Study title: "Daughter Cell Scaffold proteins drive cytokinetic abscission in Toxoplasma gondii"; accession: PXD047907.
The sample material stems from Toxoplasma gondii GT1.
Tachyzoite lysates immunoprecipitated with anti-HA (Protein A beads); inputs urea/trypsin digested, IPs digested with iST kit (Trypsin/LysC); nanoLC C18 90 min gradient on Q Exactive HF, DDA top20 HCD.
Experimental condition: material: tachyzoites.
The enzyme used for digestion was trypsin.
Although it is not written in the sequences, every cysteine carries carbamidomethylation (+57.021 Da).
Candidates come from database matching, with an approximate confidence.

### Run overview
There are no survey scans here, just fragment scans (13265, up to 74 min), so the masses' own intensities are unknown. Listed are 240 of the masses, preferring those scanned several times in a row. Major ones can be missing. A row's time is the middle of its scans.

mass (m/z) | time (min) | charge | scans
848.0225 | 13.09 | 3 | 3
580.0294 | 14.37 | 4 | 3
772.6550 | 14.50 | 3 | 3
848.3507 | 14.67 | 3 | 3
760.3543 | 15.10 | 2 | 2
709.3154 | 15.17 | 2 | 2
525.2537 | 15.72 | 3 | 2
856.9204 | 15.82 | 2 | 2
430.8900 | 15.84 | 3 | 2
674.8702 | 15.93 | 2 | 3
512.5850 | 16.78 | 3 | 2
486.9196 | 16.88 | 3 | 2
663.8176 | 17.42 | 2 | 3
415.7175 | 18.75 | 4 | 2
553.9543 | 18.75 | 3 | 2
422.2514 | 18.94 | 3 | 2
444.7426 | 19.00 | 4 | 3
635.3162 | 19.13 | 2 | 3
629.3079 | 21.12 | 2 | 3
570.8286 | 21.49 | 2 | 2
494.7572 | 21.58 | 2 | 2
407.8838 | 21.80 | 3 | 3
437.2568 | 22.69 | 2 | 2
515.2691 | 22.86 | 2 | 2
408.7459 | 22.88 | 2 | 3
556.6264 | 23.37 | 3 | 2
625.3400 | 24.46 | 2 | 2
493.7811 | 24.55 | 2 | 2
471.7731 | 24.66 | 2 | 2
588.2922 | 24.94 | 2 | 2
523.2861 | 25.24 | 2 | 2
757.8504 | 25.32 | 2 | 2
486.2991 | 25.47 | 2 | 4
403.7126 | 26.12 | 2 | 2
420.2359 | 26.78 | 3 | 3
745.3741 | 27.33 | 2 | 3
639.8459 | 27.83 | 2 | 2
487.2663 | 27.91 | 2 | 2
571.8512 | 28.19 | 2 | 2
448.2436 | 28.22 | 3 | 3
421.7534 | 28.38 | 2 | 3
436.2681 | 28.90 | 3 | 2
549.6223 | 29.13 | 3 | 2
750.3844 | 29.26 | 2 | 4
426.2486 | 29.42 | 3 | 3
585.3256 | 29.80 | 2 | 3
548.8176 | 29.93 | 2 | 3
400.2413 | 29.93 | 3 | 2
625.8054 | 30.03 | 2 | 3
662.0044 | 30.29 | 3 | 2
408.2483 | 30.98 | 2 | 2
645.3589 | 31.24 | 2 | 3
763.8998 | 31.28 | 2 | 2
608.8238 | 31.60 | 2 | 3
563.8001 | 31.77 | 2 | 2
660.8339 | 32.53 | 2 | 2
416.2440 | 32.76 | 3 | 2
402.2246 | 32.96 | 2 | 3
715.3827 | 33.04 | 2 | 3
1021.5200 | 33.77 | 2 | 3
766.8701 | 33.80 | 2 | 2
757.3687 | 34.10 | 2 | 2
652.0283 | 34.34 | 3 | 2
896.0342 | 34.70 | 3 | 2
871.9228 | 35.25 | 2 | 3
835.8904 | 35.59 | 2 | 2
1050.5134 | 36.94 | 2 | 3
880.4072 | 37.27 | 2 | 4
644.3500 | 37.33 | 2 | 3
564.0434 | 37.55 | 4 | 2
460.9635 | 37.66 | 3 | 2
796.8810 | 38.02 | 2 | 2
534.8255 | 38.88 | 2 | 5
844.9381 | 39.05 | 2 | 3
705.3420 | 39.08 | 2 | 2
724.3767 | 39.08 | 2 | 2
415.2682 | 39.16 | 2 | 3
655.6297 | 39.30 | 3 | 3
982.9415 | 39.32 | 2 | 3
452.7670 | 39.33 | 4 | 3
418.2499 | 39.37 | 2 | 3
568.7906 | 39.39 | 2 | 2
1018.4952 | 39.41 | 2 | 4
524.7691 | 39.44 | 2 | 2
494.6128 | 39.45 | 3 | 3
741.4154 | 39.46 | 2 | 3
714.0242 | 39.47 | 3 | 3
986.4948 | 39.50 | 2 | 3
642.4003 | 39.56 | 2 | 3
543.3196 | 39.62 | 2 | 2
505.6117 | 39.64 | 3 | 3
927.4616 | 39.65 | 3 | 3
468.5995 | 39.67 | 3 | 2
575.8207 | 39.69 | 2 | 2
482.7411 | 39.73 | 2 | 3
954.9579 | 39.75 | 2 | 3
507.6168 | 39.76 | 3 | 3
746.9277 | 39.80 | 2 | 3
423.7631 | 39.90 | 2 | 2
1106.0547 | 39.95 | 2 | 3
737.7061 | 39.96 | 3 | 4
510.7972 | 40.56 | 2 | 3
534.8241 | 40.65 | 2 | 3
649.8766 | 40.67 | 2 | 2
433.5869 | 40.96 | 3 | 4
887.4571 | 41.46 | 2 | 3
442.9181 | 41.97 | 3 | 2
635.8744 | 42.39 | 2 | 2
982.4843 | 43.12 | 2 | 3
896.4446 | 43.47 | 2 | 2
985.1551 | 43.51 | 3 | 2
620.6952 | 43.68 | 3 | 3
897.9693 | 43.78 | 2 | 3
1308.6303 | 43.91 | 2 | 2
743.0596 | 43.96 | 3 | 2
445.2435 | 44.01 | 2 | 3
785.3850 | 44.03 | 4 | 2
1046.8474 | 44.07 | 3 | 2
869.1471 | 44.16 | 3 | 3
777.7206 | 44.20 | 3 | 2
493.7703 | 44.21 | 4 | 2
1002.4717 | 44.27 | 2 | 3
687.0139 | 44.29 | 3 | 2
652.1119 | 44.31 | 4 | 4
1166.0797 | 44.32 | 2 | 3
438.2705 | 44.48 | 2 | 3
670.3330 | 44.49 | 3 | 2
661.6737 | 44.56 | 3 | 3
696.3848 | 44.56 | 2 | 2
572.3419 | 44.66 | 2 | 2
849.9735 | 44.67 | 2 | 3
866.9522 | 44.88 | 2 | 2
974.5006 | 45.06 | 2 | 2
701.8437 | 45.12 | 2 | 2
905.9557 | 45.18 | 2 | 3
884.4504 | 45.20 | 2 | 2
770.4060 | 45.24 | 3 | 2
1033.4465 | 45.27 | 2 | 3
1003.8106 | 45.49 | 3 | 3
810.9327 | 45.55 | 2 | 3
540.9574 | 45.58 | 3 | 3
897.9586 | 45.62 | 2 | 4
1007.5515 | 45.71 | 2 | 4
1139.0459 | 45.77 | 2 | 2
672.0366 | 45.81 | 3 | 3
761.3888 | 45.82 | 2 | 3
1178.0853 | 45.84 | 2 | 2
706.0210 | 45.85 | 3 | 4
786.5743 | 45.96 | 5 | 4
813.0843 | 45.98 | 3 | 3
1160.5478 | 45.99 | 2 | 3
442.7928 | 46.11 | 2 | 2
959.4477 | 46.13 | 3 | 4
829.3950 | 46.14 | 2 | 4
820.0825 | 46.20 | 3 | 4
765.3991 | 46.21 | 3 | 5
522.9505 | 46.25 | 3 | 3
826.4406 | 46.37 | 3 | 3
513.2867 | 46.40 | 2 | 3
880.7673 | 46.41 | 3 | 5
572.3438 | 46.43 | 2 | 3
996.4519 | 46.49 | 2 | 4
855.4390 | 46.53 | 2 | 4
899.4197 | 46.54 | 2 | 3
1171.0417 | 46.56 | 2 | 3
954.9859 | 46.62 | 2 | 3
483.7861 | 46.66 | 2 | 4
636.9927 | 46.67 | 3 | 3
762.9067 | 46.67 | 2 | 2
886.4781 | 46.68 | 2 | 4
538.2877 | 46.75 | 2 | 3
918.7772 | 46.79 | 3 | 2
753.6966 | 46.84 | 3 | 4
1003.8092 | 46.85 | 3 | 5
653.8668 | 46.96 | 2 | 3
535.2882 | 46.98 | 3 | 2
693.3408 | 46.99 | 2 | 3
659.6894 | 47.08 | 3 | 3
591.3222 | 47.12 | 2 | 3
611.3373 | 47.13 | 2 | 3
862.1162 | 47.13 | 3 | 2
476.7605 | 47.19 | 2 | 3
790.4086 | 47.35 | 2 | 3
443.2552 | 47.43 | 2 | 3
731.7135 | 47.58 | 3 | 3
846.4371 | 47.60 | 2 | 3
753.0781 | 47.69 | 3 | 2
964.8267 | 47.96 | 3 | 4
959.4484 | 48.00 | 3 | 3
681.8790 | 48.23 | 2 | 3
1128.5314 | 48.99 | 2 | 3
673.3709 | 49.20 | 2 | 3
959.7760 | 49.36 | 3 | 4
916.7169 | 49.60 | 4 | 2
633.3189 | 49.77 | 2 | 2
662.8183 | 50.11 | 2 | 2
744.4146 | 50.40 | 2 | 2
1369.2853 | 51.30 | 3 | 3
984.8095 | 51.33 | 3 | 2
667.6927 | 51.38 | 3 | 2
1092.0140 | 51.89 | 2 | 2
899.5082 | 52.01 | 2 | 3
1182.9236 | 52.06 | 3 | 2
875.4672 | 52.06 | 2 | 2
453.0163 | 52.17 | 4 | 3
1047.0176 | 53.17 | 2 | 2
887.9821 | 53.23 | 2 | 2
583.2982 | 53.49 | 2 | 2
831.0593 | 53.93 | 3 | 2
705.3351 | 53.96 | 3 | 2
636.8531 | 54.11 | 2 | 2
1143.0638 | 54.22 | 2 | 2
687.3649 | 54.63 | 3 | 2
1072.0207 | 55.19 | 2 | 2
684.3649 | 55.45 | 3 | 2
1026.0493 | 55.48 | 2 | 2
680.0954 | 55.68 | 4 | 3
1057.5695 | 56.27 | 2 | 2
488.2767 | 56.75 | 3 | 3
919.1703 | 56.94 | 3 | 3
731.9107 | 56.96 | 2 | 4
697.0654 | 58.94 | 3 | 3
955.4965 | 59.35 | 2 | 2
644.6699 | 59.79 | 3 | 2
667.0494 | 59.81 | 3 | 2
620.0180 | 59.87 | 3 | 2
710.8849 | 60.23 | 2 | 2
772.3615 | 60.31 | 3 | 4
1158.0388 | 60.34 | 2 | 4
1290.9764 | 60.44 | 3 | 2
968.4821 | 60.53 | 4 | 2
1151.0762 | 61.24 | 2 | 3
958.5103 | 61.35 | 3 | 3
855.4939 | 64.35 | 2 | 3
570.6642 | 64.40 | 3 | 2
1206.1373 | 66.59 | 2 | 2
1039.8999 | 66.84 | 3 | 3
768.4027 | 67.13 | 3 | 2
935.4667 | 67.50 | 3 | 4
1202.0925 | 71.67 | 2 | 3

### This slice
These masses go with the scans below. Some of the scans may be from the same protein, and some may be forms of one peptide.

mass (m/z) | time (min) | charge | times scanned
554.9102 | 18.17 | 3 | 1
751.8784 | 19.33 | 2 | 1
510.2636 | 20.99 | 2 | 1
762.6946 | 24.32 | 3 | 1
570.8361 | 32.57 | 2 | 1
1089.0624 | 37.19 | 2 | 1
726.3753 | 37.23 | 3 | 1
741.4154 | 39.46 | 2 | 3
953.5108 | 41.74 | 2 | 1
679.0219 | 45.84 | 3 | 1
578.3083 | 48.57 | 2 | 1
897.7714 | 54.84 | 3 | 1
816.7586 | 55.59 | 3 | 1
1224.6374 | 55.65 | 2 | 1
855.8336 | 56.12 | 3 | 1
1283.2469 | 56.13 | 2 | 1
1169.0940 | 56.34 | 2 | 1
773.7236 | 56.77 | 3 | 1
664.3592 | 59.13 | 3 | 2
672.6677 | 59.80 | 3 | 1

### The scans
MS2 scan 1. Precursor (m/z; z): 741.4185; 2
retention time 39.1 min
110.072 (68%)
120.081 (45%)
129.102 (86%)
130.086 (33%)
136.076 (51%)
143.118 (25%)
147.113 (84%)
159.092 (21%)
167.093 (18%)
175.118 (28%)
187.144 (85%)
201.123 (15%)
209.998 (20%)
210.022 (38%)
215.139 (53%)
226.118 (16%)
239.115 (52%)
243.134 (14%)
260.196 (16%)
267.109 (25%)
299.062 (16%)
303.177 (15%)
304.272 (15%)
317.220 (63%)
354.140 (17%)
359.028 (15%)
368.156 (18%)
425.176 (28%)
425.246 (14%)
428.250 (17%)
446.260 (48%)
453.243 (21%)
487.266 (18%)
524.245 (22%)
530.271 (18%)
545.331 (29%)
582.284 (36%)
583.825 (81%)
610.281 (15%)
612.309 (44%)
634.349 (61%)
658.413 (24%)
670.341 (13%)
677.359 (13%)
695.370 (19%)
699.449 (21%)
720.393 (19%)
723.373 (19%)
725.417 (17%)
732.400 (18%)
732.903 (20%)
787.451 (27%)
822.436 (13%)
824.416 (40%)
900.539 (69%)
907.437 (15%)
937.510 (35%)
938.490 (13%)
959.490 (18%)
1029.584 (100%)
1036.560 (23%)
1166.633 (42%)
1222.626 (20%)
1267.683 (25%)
Assignments: 110.072 [immonium H], 129.102 [y1-18], 130.086 [y1-17], 147.113 [y1], 187.144 [a2], 215.139 [b2], 239.115 [internal TH], 243.134 [internal EL], 260.196 [y2], 267.109 [internal HE], 317.220 [y3], 368.156 [internal THE], 428.250 [y4-18], 446.260 [y4], 453.243 [b4], 545.331 [y5], 582.284 [b5], 583.825 [y10^2], 634.349 [y11^2], 658.413 [y6], 677.359 [b6-18], 695.370 [b6], 732.400 [prec-18^2], 732.903 [prec-17^2], 787.451 [y7], 824.416 [b7], 900.539 [y8], 937.510 [b8], 1029.584 [y9], 1036.560 [b9], 1166.633 [y10], 1222.626 [b11], 1267.683 [y11]
Sequence: TLTHELELVEGLK
Posterior probability: 99%
Protein: Heat shock protein HSP60 (TGGT1_247550, A0A125YNH1)

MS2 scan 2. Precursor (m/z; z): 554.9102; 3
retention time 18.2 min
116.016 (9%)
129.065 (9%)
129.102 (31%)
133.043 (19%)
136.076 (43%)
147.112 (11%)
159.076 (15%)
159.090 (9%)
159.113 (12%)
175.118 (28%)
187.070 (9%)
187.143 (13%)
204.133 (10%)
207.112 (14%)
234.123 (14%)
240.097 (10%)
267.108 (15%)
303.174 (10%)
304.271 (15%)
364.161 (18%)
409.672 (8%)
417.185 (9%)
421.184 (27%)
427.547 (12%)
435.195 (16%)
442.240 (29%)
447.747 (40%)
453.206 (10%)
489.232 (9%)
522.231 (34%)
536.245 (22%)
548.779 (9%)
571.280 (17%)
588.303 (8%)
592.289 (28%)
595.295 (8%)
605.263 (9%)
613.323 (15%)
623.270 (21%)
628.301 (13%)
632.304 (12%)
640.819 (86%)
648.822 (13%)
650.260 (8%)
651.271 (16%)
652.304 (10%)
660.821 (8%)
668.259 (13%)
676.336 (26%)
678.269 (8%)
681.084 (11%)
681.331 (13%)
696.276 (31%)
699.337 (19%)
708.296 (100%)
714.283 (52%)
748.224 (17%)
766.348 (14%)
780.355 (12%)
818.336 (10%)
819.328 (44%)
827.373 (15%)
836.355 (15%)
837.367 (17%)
Assignments: 129.102 [y1-18], 133.043 [immonium C(cam)], 147.112 [y1], 204.133 [y2], 267.108 [b2], 364.161 [y3], 409.672 [y8-18^2], 421.184 [y4], 435.195 [b4-18], 453.206 [b4], 522.231 [y5], 536.245 [b5-18], 651.271 [y6], 696.276 [b6-18], 708.296 [y7], 714.283 [b6], 818.336 [y8-18], 819.328 [y8-17], 827.373 [b7], 836.355 [y8]
Sequence: EHSVTCIQGETGCGK
Posterior probability: 99%
Protein: Helicase associated domain (Ha2) protein (TGGT1_318440, S7UJM8)

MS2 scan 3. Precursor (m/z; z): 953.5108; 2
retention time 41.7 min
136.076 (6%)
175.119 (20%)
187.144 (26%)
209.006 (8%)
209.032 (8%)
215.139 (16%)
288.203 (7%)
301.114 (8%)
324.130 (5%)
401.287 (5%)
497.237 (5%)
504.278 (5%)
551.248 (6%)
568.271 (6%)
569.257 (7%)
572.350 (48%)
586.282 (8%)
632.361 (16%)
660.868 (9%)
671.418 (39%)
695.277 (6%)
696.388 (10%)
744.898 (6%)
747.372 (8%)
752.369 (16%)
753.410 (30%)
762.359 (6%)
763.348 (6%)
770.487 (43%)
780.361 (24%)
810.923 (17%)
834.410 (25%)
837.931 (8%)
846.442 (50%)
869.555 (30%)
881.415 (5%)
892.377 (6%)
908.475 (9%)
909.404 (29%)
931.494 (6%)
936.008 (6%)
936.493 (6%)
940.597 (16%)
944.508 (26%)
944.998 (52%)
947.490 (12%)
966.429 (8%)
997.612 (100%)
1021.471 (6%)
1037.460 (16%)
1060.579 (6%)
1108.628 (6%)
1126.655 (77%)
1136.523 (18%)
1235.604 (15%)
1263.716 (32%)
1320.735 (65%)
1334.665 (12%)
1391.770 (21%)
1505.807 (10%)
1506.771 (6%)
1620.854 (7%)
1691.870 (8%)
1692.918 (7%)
Assignments: 175.119 [y1], 187.144 [a2], 215.139 [b2], 288.203 [y2], 301.114 [internal ADN], 324.130 [internal GHE], 401.287 [y3], 497.237 [b5-18], 568.271 [b6-18], 569.257 [b6-17], 572.350 [y5], 586.282 [b6], 632.361 [y12^2], 660.868 [y13^2], 671.418 [y6], 696.388 [y14^2], 744.898 [y15-17^2], 752.369 [a8], 753.410 [y15^2], 770.487 [y7], 780.361 [b8], 810.923 [y16^2], 837.931 [y17-17^2], 846.442 [y17^2], 869.555 [y8], 881.415 [a9], 892.377 [b9-17], 909.404 [b9], 940.597 [y9], 944.508 [prec-18^2], 944.998 [prec-17^2], 966.429 [b10], 997.612 [y10], 1037.460 [b11], 1126.655 [y11], 1136.523 [b12], 1235.604 [b13], 1263.716 [y12], 1320.735 [y13], 1334.665 [b14], 1391.770 [y14], 1505.807 [y15], 1620.854 [y16], 1691.870 [y17]
Sequence: TIADNAGHEGAVVVGNLLR
Posterior probability: 99%
Protein: Heat shock protein HSP60 (TGGT1_247550, A0A125YNH1)

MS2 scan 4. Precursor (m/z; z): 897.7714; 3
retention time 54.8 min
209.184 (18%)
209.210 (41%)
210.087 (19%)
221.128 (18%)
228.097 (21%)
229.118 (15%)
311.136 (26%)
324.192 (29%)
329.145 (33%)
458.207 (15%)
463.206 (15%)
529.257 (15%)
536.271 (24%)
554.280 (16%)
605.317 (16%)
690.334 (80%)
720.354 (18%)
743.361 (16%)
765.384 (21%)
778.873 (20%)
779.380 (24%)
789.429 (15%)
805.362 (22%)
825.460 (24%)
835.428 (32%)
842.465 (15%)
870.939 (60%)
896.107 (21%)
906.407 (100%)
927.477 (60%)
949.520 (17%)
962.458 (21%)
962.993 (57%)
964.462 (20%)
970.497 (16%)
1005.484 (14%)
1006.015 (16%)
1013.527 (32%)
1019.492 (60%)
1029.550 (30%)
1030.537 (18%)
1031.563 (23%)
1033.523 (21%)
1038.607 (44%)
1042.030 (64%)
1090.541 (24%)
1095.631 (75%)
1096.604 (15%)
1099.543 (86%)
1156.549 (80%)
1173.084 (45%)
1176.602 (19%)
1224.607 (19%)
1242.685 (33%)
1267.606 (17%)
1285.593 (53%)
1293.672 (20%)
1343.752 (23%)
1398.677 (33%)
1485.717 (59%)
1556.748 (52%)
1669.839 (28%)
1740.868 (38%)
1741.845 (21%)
Assignments: 228.097 [b3-18], 329.145 [b4-18], 463.206 [y3], 690.334 [y5], 743.361 [y12^2], 778.873 [y13^2], 779.380 [y13^2 iso1], 805.362 [y6], 835.428 [y14^2], 870.939 [y15^2], 906.407 [y7], 927.477 [y16^2], 962.993 [y17^2], 1013.527 [y18^2], 1019.492 [y8], 1033.523 [y19-17^2], 1042.030 [y19^2], 1090.541 [y20-18^2], 1099.543 [y20^2], 1156.549 [y9], 1173.084 [y21^2], 1285.593 [y10], 1398.677 [y11], 1485.717 [y12], 1556.748 [y13], 1669.839 [y14], 1740.868 [y15]
Sequence: GTSTFDGTAIALASLEHITDNLQCR
Posterior probability: 99%
Protein: DNA mismatch repair protein (TGGT1_290640, S7UQA4)

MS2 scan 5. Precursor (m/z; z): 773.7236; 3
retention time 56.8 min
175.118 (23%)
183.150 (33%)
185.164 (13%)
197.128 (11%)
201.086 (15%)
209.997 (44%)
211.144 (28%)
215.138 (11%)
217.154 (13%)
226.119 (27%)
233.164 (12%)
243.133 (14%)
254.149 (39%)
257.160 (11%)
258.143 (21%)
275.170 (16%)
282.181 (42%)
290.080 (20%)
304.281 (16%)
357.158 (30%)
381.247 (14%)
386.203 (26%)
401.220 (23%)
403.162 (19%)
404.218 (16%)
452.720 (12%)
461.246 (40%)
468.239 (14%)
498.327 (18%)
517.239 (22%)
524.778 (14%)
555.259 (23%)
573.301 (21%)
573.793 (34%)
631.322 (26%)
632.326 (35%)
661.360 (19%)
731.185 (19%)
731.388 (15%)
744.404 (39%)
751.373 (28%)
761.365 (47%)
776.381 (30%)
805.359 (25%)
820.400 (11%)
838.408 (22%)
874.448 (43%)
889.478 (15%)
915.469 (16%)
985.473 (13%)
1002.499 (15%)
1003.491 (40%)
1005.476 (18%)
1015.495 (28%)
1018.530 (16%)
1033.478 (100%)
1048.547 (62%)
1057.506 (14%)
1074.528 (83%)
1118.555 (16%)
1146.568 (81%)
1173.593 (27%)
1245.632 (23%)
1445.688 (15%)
Assignments: 201.086 [internal AE], 243.133 [b4-17^2], 257.160 [y2-18], 258.143 [y2-17], 275.170 [y2], 290.080 [internal CE], 386.203 [y3-18], 403.162 [internal EIC], 404.218 [y3], 452.720 [b7^2], 517.239 [b8^2], 573.793 [b9^2], 631.322 [b5], 632.326 [y5], 744.404 [b6], 761.365 [y6], 874.448 [y7], 985.473 [y8-18], 1003.491 [y8], 1005.476 [a8], 1033.478 [b8], 1057.506 [y9-17], 1074.528 [y9], 1146.568 [b9], 1173.593 [y10], 1245.632 [b10], 1445.688 [b12]
Sequence: FRTPEICELVAELEDLEQK
Posterior probability: 99%
Protein: DNA mismatch repair protein (TGGT1_290640, S7UQA4)

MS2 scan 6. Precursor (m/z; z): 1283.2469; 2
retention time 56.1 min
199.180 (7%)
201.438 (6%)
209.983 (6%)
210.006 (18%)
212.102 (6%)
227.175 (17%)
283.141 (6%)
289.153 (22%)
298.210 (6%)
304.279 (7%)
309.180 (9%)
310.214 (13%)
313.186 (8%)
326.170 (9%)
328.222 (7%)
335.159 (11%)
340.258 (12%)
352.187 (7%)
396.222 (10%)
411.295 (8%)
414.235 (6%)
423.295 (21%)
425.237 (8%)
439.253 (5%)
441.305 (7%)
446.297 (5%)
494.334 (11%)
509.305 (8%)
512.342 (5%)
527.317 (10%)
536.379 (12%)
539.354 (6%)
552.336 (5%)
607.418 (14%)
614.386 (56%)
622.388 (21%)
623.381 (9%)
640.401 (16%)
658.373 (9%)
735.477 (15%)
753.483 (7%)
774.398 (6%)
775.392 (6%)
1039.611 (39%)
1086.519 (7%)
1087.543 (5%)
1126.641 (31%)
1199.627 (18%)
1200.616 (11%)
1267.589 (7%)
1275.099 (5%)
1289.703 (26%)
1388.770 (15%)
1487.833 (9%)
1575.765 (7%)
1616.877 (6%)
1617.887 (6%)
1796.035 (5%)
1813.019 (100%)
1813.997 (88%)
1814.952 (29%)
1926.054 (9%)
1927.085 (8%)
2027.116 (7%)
Assignments: 199.180 [a2], 227.175 [b2], 298.210 [internal LLA], 310.214 [internal LPV], 313.186 [internal LAQ], 326.170 [internal PVE], 340.258 [b3], 396.222 [internal NIPA], 411.295 [b4], 414.235 [internal LAQT], 425.237 [internal PVEV], 439.253 [internal LPVE], 446.297 [y4], 539.354 [b5], 614.386 [y6], 622.388 [b6-18], 623.381 [b6-17], 640.401 [b6], 735.477 [b7-18], 753.483 [b7], 1039.611 [y10], 1126.641 [y11], 1289.703 [y12], 1388.770 [y13], 1487.833 [y14], 1616.877 [y15], 1617.887 [y15 iso1], 1813.019 [y17], 2027.116 [y19]
Sequence: LLLAQTLPVEVVYSPTNIPASVLK
Posterior probability: 99%
Protein: DNA mismatch repair protein (TGGT1_290640, S7UQA4)

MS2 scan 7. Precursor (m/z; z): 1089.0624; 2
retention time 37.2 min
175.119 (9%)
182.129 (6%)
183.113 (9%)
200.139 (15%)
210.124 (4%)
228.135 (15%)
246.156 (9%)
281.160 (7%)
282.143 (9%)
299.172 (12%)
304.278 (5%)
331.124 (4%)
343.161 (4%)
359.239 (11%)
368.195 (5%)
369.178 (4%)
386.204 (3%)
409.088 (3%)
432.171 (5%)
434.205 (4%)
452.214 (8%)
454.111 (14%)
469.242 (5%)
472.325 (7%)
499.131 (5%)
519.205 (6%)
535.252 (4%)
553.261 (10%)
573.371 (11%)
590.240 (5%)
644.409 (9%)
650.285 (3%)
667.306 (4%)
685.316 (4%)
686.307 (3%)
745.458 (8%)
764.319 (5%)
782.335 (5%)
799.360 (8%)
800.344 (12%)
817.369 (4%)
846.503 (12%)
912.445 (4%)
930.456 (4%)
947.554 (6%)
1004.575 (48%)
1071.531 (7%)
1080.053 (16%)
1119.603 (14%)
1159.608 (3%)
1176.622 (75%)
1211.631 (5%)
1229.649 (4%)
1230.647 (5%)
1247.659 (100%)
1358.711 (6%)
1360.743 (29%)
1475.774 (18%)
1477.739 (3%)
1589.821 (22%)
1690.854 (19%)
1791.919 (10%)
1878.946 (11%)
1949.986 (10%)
Assignments: 175.119 [y1], 200.139 [a2], 210.124 [b2-18], 228.135 [b2], 246.156 [y2], 281.160 [b3-18], 282.143 [b3-17], 299.172 [b3], 331.124 [internal TND], 343.161 [internal NDI], 359.239 [y3], 368.195 [b4-18], 369.178 [b4-17], 386.204 [b4], 432.171 [internal TTND], 469.242 [b5-18], 472.325 [y4], 573.371 [y5], 644.409 [y6], 685.316 [b7-17], 745.458 [y7], 799.360 [b8-18], 800.344 [b8-17], 817.369 [b8], 846.503 [y8], 912.445 [b9-18], 930.456 [b9], 947.554 [y9], 1004.575 [y10], 1080.053 [prec-18^2], 1119.603 [y11], 1159.608 [y12-17], 1176.622 [y12], 1229.649 [y13-18], 1230.647 [y13-18 iso1], 1247.659 [y13], 1360.743 [y14], 1475.774 [y15], 1589.821 [y16], 1690.854 [y17], 1791.919 [y18], 1878.946 [y19], 1949.986 [y20]
Sequence: QVASTTNDIAGDGTTTATLLAR
Posterior probability: 99%
Protein: Heat shock protein HSP60 (TGGT1_247550, A0A125YNH1)

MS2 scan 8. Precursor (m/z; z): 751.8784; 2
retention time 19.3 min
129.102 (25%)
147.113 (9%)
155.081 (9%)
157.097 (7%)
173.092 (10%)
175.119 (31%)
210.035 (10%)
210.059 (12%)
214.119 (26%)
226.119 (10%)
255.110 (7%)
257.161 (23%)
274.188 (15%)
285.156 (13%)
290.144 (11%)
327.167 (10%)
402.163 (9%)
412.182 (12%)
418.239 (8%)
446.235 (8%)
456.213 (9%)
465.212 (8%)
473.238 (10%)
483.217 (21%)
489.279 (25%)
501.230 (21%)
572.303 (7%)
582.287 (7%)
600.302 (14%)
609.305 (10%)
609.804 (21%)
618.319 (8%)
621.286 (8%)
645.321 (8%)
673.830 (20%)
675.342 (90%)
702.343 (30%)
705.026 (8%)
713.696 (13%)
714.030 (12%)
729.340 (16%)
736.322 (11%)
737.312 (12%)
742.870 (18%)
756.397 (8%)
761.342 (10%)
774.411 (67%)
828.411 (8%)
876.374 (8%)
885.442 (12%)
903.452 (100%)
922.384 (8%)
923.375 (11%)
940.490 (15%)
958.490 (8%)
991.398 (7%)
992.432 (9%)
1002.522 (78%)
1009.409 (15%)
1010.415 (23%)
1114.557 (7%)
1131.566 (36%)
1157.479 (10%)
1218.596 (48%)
Assignments: 129.102 [a2], 157.097 [b2], 175.119 [y1], 214.119 [b3], 257.161 [a4], 285.156 [b4], 290.144 [y2], 418.239 [y3], 473.238 [a6], 483.217 [b6-18], 489.279 [y4], 501.230 [b6], 572.303 [a7], 582.287 [b7-18], 600.302 [b7], 609.804 [y11^2], 618.319 [y5], 645.321 [y12^2], 673.830 [y13^2], 675.342 [y6], 702.343 [y14^2], 729.340 [b8], 742.870 [prec-18^2], 756.397 [y7-18], 774.411 [y7], 828.411 [b9], 903.452 [y8], 1002.522 [y9], 1131.566 [y10], 1218.596 [y11]
Sequence: VGGASEVEVGEAKDR
Posterior probability: 99%
Protein: Heat shock protein HSP60 (TGGT1_247550, A0A125YNH1)

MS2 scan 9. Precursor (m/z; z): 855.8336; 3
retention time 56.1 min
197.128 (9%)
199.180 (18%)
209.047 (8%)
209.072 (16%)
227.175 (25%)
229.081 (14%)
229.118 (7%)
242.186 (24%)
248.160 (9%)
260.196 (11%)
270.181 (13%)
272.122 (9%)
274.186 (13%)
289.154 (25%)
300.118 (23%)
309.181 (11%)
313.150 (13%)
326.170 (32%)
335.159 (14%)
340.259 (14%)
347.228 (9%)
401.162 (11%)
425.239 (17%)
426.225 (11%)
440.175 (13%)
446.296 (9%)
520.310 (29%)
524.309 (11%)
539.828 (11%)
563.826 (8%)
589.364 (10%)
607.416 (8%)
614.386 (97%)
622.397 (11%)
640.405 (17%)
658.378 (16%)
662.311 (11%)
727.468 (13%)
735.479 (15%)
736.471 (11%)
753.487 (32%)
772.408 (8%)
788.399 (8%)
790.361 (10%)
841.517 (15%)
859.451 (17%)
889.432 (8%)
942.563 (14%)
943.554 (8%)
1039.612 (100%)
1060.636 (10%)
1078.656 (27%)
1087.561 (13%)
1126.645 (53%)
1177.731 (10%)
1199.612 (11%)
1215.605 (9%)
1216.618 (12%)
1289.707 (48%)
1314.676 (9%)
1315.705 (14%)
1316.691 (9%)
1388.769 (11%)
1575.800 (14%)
The same neutral mass as scan 6, in a different charge state and at about the same time. Shared peaks include that scan's b6, b7, y4, y6, y10, y11, y12 and y13.
Assignments: 197.128 [internal PV], 199.180 [a2], 227.175 [b2], 229.118 [internal VE], 242.186 [y2-18], 260.196 [y2], 313.150 [internal PTN], 326.170 [internal PVE], 340.259 [b3], 425.239 [internal PVEV], 446.296 [y4], 520.310 [y10^2], 524.309 [internal PVEVV], 563.826 [y11^2], 614.386 [y6], 640.405 [b6], 727.468 [y7], 735.479 [b7-18], 753.487 [b7], 841.517 [y8], 942.563 [y9], 1039.612 [y10], 1060.636 [b10-18], 1078.656 [b10], 1126.645 [y11], 1289.707 [y12], 1388.769 [y13]
Sequence: LLLAQTLPVEVVYSPTNIPASVLK
Posterior probability: 99%
Protein: DNA mismatch repair protein (TGGT1_290640, S7UQA4)

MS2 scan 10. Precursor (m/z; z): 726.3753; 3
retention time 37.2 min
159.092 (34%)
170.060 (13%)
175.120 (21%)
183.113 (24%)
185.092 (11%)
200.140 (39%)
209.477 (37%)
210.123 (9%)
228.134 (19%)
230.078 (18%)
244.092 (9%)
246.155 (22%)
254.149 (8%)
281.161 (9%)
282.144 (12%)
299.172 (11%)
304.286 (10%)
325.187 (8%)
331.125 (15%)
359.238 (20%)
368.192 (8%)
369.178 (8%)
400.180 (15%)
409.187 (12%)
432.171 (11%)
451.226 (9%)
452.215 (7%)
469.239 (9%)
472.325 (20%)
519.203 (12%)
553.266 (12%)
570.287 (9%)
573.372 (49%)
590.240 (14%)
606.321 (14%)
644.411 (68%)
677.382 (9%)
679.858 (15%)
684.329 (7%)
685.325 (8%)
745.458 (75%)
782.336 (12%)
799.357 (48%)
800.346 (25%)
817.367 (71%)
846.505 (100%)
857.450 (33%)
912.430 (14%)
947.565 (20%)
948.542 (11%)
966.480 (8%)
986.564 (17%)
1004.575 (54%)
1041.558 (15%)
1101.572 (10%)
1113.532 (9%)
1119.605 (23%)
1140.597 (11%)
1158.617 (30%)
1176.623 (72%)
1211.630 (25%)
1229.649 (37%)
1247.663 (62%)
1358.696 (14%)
Same neutral mass as scan 7, at another charge and at about the same time. The peaks in common include that scan's y5, y6, y7, y8, y10, y11, y12 and y13.
Assignments: 175.120 [y1], 200.140 [a2], 210.123 [b2-18], 228.134 [b2], 230.078 [internal ND], 244.092 [internal AGD], 246.155 [y2], 281.161 [b3-18], 282.144 [b3-17], 299.172 [b3], 331.125 [internal TND], 359.238 [y3], 368.192 [b4-18], 369.178 [b4-17], 432.171 [internal TTND], 469.239 [b5-18], 472.325 [y4], 570.287 [b6-18], 573.372 [y5], 644.411 [y6], 684.329 [b7-18], 745.458 [y7], 799.357 [b8-18], 800.346 [b8-17], 817.367 [b8], 846.505 [y8], 966.480 [y20-18^2], 986.564 [y10-18], 1004.575 [y10], 1119.605 [y11], 1158.617 [y12-18], 1176.623 [y12], 1229.649 [y13-18], 1247.663 [y13]
Sequence: QVASTTNDIAGDGTTTATLLAR
Posterior probability: 99%
Protein: Heat shock protein HSP60 (TGGT1_247550, A0A125YNH1)

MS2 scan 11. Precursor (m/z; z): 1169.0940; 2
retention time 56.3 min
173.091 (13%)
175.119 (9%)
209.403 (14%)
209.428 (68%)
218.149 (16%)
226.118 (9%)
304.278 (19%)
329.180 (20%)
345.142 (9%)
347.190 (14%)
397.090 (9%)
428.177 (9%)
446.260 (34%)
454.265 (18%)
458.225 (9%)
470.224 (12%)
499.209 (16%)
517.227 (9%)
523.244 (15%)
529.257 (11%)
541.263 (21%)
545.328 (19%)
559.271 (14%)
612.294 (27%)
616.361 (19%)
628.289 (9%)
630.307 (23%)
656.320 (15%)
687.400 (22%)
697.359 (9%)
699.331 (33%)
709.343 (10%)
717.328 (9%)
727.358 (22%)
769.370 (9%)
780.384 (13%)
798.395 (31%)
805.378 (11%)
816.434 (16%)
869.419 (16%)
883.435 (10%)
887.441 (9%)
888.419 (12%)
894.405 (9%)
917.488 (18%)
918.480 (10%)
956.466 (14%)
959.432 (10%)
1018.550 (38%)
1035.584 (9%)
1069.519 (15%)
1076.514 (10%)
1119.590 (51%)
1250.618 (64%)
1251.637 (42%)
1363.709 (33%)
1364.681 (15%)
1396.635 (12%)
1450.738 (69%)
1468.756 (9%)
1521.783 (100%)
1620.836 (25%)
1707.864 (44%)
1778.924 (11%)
Assignments: 173.091 [b2], 218.149 [y2], 329.180 [y3-18], 347.190 [y3], 446.260 [y4], 470.224 [b5-18], 541.263 [b6-18], 545.328 [y5], 559.271 [b6], 612.294 [b7-18], 616.361 [y6], 630.307 [b7], 687.400 [y7], 699.331 [b8-18], 717.328 [b8], 798.395 [b9-18], 816.434 [y8], 869.419 [b10-18], 887.441 [b10], 917.488 [y9], 956.466 [b11-18], 1018.550 [y10], 1119.590 [y11], 1250.618 [y12], 1363.709 [y13], 1450.738 [y14], 1521.783 [y15], 1620.836 [y16], 1707.864 [y17], 1778.924 [y18]
Sequence: TALSDAASVASLMTTTEAAVVEAK
Posterior probability: 99%
Protein: Heat shock protein HSP60 (TGGT1_247550, A0A125YNH1)

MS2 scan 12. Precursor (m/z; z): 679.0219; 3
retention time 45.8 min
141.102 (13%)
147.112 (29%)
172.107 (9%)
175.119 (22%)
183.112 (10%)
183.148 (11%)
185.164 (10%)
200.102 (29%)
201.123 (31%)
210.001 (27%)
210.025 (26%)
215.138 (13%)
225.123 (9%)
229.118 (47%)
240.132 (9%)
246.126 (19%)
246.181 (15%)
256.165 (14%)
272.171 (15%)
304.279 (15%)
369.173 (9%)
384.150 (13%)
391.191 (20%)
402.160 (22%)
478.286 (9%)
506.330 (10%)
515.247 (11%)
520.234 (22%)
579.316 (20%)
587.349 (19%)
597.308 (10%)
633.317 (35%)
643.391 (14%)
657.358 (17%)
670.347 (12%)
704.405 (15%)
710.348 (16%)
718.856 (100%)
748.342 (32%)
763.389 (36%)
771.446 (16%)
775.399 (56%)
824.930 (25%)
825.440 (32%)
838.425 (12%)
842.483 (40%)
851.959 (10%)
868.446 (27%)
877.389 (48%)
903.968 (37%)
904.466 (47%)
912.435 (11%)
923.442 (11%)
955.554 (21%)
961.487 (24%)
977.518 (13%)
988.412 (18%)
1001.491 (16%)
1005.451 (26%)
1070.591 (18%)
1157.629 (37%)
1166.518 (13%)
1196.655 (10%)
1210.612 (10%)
Assignments: 175.119 [y1], 201.123 [a2], 229.118 [b2], 272.171 [y2], 369.173 [b4-18], 710.348 [y11-17^2], 718.856 [y11^2], 775.399 [y12^2], 824.930 [y13^2], 868.446 [y14^2], 903.968 [y15^2], 904.466 [y15^2 iso1], 961.487 [y16^2]
Sequence: LDASVLPLCQFESFRPR
Posterior probability: 99%
Protein: DNA mismatch repair protein (TGGT1_290640, S7UQA4)

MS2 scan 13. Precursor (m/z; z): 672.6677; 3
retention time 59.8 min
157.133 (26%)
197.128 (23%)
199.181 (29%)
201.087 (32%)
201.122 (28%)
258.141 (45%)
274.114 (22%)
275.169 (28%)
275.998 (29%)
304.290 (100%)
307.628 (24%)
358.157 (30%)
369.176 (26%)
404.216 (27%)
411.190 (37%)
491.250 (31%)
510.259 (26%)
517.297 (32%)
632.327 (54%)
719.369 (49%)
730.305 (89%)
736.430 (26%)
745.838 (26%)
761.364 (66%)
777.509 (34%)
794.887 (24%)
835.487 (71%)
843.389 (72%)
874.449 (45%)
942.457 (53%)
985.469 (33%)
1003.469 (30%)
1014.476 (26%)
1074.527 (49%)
Against scan 5, this peptide measures about 303.17 Da lighter. Shared peaks include scan 5's y2, y3, y5, y6, y7 and y9. Shifted by that mass: that scan's b8 to 730.305 (b6 here), b9 to 843.389 (b7 here), b10 to 942.457 (b8 here).
Assignments: 201.087 [internal AE], 258.141 [y2-17], 275.169 [y2], 358.157 [internal LED], 404.216 [y3], 517.297 [y4], 632.327 [y5], 730.305 [b6], 761.364 [y6], 843.389 [b7], 874.449 [y7], 942.457 [b8], 1074.527 [y9]
Sequence: TPEICELVAELEDLEQK
Posterior probability: 99%
Protein: DNA mismatch repair protein (TGGT1_290640, S7UQA4)

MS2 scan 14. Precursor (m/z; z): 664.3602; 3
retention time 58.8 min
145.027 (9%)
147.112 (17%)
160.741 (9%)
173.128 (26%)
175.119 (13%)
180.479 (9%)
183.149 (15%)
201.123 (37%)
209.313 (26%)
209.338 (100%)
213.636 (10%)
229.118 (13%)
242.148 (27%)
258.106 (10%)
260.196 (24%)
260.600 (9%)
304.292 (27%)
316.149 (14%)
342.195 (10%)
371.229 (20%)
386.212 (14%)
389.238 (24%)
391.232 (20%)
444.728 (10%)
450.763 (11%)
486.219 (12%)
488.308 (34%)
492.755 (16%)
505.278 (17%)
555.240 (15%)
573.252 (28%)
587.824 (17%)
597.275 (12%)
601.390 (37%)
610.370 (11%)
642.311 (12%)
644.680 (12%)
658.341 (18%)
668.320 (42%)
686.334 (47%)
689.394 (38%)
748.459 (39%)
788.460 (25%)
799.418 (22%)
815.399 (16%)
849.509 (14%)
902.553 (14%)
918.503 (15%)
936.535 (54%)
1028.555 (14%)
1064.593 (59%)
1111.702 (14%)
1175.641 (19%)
Assignments: 147.112 [y1], 173.128 [internal SI-28], 201.123 [internal SI], 229.118 [internal VE], 242.148 [b3], 258.106 [internal GAE], 260.196 [y2], 316.149 [internal DSI], 371.229 [y3-18], 389.238 [y3], 486.219 [b5], 488.308 [y4], 555.240 [b6-18], 573.252 [b6], 587.824 [y11-18^2], 601.390 [y5], 658.341 [a7], 668.320 [b7-18], 686.334 [b7], 748.459 [y6], 799.418 [b8], 849.509 [y7], 936.535 [y8], 1064.593 [y10], 1175.641 [y11-17]
Sequence: LGAEDSILQGASTFLVELK
Posterior probability: 99%
Protein: DNA mismatch repair protein (TGGT1_290640, S7UQA4)

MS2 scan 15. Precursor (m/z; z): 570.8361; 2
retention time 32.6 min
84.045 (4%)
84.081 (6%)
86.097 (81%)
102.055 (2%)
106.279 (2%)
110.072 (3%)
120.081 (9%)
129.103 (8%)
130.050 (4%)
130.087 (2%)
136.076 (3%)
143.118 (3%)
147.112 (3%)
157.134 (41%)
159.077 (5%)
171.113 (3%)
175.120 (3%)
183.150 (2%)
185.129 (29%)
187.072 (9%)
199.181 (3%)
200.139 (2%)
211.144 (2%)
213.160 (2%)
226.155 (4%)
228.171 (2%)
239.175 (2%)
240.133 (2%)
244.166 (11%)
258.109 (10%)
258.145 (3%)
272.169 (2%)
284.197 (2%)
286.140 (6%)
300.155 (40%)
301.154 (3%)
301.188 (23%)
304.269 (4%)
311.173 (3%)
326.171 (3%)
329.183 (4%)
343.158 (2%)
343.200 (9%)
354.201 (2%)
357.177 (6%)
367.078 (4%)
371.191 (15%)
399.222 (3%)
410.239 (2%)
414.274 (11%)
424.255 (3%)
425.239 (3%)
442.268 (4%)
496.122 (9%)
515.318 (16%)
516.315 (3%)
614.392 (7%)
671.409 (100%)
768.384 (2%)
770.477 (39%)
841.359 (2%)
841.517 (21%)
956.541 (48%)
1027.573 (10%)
Assignments: 84.081 [immonium K-17], 86.097 [immonium L/I], 129.103 [y1-18], 130.087 [y1-17], 143.118 [internal AV-28], 147.112 [y1], 157.134 [a2], 159.077 [internal AD-28], 171.113 [internal AV], 185.129 [b2], 187.072 [internal AD], 226.155 [y2-18], 240.133 [internal GVT-18], 244.166 [y2], 258.109 [internal ADA], 258.145 [internal GVT], 286.140 [internal DAV], 300.155 [b3], 301.188 [y3], 343.200 [a4], 357.177 [internal ADAV], 371.191 [b4], 414.274 [y4], 515.318 [y5], 614.392 [y6], 671.409 [y7], 770.477 [y8], 841.517 [y9], 956.541 [y10], 1027.573 [y11]
Sequence: LADAVGVTLGPK
Posterior probability: 99%
Protein: Heat shock protein HSP60 (TGGT1_247550, A0A125YNH1)

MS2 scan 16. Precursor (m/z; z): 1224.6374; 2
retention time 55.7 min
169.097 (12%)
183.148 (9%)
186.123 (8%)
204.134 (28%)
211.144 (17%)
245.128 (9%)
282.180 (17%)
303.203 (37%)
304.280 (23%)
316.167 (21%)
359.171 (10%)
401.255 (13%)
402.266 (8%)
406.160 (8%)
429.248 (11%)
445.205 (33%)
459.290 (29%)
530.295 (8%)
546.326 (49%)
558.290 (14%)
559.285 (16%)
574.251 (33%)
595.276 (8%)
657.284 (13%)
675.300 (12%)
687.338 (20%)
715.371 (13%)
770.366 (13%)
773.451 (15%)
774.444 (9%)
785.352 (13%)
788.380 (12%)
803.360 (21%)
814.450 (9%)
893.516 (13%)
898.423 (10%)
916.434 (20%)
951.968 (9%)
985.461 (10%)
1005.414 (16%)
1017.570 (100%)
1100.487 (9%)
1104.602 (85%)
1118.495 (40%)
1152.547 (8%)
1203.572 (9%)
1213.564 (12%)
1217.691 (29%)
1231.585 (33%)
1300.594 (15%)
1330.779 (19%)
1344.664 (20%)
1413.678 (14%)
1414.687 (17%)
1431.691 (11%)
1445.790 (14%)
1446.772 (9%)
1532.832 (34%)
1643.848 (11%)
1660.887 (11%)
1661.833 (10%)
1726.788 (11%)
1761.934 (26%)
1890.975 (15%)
Assignments: 169.097 [internal PA], 183.148 [a2], 186.123 [y2-18], 204.134 [y2], 211.144 [b2], 245.128 [internal PF], 282.180 [b3], 303.203 [y3], 316.167 [internal PAF], 359.171 [internal PFN], 401.255 [a4], 402.266 [y4], 406.160 [internal FEE], 429.248 [b4], 445.205 [internal PAFE], 459.290 [y5], 530.295 [a5], 546.326 [y6], 558.290 [b5], 559.285 [internal PFNLS], 574.251 [internal PAFEE], 675.300 [internal PAFEET], 687.338 [b6], 770.366 [b7-18], 773.451 [y8], 788.380 [b7], 898.423 [b8-18], 916.434 [b8], 985.461 [b9-18], 1017.570 [y10], 1100.487 [b10-18], 1104.602 [y11], 1118.495 [b10], 1213.564 [b11-18], 1217.691 [y12], 1231.585 [b11], 1330.779 [y13], 1344.664 [b12], 1413.678 [b13-18], 1414.687 [b13-17], 1431.691 [b13], 1445.790 [y14], 1532.832 [y15], 1643.848 [y16-17], 1660.887 [y16], 1761.934 [y17], 1890.975 [y18]
Sequence: IPAFEETQSDLLSPFNLSGVVGK
Posterior probability: 90%
Could also be: PIAFEETQSDLLSPFNLSGVVGK (prob. 5%)
The peaks leave doubt about the order of one residue pair.
Protein: Helicase associated domain (Ha2) protein (TGGT1_318440, S7UJM8)

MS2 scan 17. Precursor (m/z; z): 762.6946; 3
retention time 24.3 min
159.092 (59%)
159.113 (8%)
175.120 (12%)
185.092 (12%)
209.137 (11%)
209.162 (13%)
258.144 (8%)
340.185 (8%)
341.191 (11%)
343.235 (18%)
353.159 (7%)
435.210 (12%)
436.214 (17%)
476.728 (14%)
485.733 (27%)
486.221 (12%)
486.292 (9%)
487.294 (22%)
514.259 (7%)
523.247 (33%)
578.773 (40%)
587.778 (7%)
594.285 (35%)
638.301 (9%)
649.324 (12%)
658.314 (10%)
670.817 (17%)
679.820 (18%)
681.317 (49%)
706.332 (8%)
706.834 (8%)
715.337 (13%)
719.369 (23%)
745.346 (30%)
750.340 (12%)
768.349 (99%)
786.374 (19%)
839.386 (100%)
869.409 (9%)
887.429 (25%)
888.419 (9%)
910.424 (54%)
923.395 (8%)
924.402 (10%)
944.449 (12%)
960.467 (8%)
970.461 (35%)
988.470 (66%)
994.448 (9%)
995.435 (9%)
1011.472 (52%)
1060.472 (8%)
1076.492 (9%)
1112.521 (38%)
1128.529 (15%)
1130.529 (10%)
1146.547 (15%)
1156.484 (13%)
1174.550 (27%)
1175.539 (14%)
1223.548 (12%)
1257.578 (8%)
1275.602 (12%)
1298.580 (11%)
Assignments: 159.092 [immonium W], 175.120 [y1], 435.210 [b8-18^2], 436.214 [y4], 485.733 [b9-18^2], 486.221 [b9-17^2], 514.259 [b4], 523.247 [y5], 578.773 [b10-18^2], 587.778 [b10^2], 594.285 [y6], 638.301 [b11^2], 658.314 [b6], 679.820 [b12-18^2], 681.317 [y7], 715.337 [b13-18^2], 750.340 [y8-18], 768.349 [y8], 786.374 [b7], 839.386 [y9], 869.409 [b8-18], 887.429 [b8], 910.424 [y10], 970.461 [b9-18], 988.470 [b9], 994.448 [y11-17], 1011.472 [y11], 1112.521 [y12], 1146.547 [a10], 1174.550 [b10], 1257.578 [b11-18], 1275.602 [b11]
Sequence: RVEEGSQTTWTTAASSASSSSR
Posterior probability: 99%
Protein: DNA mismatch repair protein (TGGT1_290640, S7UQA4)

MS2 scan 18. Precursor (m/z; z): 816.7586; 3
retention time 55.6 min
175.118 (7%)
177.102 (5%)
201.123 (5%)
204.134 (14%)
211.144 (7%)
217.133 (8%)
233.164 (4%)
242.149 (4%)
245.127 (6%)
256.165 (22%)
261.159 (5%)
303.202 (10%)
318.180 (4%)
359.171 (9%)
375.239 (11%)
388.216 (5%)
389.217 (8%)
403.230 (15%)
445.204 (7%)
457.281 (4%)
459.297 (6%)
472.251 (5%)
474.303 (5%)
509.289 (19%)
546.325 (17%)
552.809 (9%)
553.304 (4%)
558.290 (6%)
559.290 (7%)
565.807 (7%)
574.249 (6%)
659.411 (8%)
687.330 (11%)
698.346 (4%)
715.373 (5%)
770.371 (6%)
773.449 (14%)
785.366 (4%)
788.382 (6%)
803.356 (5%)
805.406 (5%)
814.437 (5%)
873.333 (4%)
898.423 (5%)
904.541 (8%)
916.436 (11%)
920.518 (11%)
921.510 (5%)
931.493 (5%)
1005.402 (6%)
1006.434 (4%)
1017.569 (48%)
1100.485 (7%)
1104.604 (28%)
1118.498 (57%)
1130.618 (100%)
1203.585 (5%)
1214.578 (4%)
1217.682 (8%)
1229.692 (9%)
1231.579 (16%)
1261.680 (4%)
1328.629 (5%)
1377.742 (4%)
The same neutral mass as scan 16, at another charge and at about the same time. Shared peaks include scan 16's y2, y3, y5, y6, y8, y10, y11 and y12.
Assignments: 201.123 [internal LS], 204.134 [y2], 211.144 [b2], 217.133 [internal PF-28], 245.127 [internal PF], 256.165 [internal GVV], 303.202 [y3], 359.171 [internal PFN], 445.204 [internal PAFE], 459.297 [y5], 472.251 [internal PFNL], 509.289 [y10^2], 546.325 [y6], 552.809 [y11^2], 558.290 [b5], 559.290 [internal PFNLS], 574.249 [internal PAFEE], 659.411 [y7], 687.330 [b6], 770.371 [b7-18], 773.449 [y8], 788.382 [b7], 898.423 [b8-18], 916.436 [b8], 920.518 [y9], 1017.569 [y10], 1100.485 [b10-18], 1104.604 [y11], 1118.498 [b10], 1203.585 [a11], 1217.682 [y12], 1231.579 [b11]
Sequence: IPAFEETQSDLLSPFNLSGVVGK
Posterior probability: 99%
Protein: Helicase associated domain (Ha2) protein (TGGT1_318440, S7UJM8)

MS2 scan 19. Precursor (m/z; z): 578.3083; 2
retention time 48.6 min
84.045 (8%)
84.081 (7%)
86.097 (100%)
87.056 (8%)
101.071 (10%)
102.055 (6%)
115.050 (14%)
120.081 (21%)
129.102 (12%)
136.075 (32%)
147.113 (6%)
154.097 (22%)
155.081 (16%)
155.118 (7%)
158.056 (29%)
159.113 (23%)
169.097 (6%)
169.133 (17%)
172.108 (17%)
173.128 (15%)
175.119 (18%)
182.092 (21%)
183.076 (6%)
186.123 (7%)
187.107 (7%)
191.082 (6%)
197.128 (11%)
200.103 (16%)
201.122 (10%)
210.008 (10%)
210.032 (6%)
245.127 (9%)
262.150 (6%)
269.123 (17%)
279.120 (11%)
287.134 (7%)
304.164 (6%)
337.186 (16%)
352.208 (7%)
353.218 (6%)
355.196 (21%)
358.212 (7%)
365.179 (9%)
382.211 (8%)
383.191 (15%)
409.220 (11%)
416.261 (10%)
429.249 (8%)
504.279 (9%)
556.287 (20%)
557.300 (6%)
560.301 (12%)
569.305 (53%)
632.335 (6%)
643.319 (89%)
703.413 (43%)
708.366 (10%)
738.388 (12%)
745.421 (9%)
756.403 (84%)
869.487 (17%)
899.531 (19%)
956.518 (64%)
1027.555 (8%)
Assignments: 84.045 [immonium Q-17], 86.097 [immonium L/I], 101.071 [a1], 120.081 [immonium F], 172.108 [a2], 173.128 [internal SI-28], 175.119 [y1], 182.092 [b2-18], 183.076 [b2-17], 200.103 [b2], 201.122 [internal SI], 245.127 [y2-17], 262.150 [y2], 269.123 [b3-18], 287.134 [b3], 382.211 [b4-18], 383.191 [b4-17], 409.220 [y3], 556.287 [y4], 569.305 [prec-18^2], 643.319 [y5], 738.388 [y6-18], 756.403 [y6], 869.487 [y7], 956.518 [y8], 1027.555 [y9]
Sequence: QASILSFFSR
Posterior probability: 99%
Protein: DNA mismatch repair protein (TGGT1_290640, S7UQA4)

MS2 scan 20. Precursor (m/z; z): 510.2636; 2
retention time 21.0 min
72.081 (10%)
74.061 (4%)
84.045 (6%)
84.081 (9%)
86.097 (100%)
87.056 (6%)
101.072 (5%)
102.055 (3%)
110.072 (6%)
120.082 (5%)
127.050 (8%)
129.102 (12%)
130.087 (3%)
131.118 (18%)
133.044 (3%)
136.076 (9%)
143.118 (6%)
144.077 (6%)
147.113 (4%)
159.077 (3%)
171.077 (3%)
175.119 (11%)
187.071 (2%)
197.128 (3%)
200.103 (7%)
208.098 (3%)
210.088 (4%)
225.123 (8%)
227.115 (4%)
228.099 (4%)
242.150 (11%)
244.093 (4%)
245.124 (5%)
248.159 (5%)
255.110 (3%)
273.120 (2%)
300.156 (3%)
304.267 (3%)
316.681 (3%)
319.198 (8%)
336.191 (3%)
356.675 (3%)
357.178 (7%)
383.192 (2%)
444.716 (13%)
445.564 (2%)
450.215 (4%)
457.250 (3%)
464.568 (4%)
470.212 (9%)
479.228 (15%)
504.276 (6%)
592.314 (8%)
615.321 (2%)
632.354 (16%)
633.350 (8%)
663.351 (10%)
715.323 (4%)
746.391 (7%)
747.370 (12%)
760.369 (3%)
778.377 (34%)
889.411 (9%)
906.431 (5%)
Assignments: 74.061 [immonium T], 84.045 [immonium Q-17], 84.081 [immonium K-17], 86.097 [immonium L/I], 101.072 [immonium Q], 129.102 [y1-18], 130.087 [y1-17], 133.044 [immonium C(cam)], 147.113 [y1], 159.077 [internal DA-28], 187.071 [internal DA], 225.123 [b2-17], 242.150 [b2], 244.093 [internal QD], 248.159 [y2], 300.156 [internal DAL], 319.198 [y3], 357.178 [b3], 444.716 [y8-18^2], 479.228 [y4], 592.314 [y5], 663.351 [y6], 760.369 [y7-18], 778.377 [y7], 889.411 [y8-17], 906.431 [y8]
Sequence: IQDALCATK
Posterior probability: 99%
Protein: Heat shock protein HSP60 (TGGT1_247550, A0A125YNH1)

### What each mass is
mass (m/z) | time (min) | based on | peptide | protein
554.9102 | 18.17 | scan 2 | EHSVTCIQGETGCGK | Helicase associated domain (Ha2) protein (S7UJM8)
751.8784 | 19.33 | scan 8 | VGGASEVEVGEAKDR | Heat shock protein HSP60 (A0A125YNH1)
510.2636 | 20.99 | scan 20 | IQDALCATK | Heat shock protein HSP60 (A0A125YNH1)
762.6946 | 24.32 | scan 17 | RVEEGSQTTWTTAASSASSSSR | DNA mismatch repair protein (S7UQA4)
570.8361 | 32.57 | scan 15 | LADAVGVTLGPK | Heat shock protein HSP60 (A0A125YNH1)
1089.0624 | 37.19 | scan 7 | QVASTTNDIAGDGTTTATLLAR | Heat shock protein HSP60 (A0A125YNH1)
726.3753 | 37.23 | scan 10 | QVASTTNDIAGDGTTTATLLAR | Heat shock protein HSP60 (A0A125YNH1)
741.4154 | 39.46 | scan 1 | TLTHELELVEGLK | Heat shock protein HSP60 (A0A125YNH1)
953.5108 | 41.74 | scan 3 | TIADNAGHEGAVVVGNLLR | Heat shock protein HSP60 (A0A125YNH1)
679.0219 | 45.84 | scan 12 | LDASVLPLCQFESFRPR | DNA mismatch repair protein (S7UQA4)
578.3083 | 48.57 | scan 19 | QASILSFFSR | DNA mismatch repair protein (S7UQA4)
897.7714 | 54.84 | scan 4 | GTSTFDGTAIALASLEHITDNLQCR | DNA mismatch repair protein (S7UQA4)
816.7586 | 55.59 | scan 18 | IPAFEETQSDLLSPFNLSGVVGK | Helicase associated domain (Ha2) protein (S7UJM8)
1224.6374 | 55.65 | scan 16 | IPAFEETQSDLLSPFNLSGVVGK | Helicase associated domain (Ha2) protein (S7UJM8)
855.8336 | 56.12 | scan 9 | LLLAQTLPVEVVYSPTNIPASVLK | DNA mismatch repair protein (S7UQA4)
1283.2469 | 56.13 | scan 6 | LLLAQTLPVEVVYSPTNIPASVLK | DNA mismatch repair protein (S7UQA4)
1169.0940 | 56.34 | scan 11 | TALSDAASVASLMTTTEAAVVEAK | Heat shock protein HSP60 (A0A125YNH1)
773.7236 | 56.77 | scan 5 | FRTPEICELVAELEDLEQK | DNA mismatch repair protein (S7UQA4)
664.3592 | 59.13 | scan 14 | LGAEDSILQGASTFLVELK | DNA mismatch repair protein (S7UQA4)
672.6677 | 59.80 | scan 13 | TPEICELVAELEDLEQK | DNA mismatch repair protein (S7UQA4)

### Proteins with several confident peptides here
- Scans 1, 3, 7, 8, 10, 11, 15 and 20: 7 peptides of Heat shock protein HSP60 (TGGT1_247550, A0A125YNH1). These scans cover residues 45-56, 98-119, 204-216, 405-428, 477-495 and 527-550 of its 575 residues.
- Scans 2, 16 and 18: 2 peptides of Helicase associated domain (Ha2) protein (TGGT1_318440, S7UJM8). These scans cover residues 296-310 and 1827-1849 of its 2234 residues.
- Scans 4, 5, 6, 9, 12, 13, 14, 17 and 19: 8 peptides of DNA mismatch repair protein (TGGT1_290640, S7UQA4). These scans cover residues 33-42, 295-316, 743-766, 870-886, 1170-1188, 1340-1358 and 1381-1405 of its 1561 residues.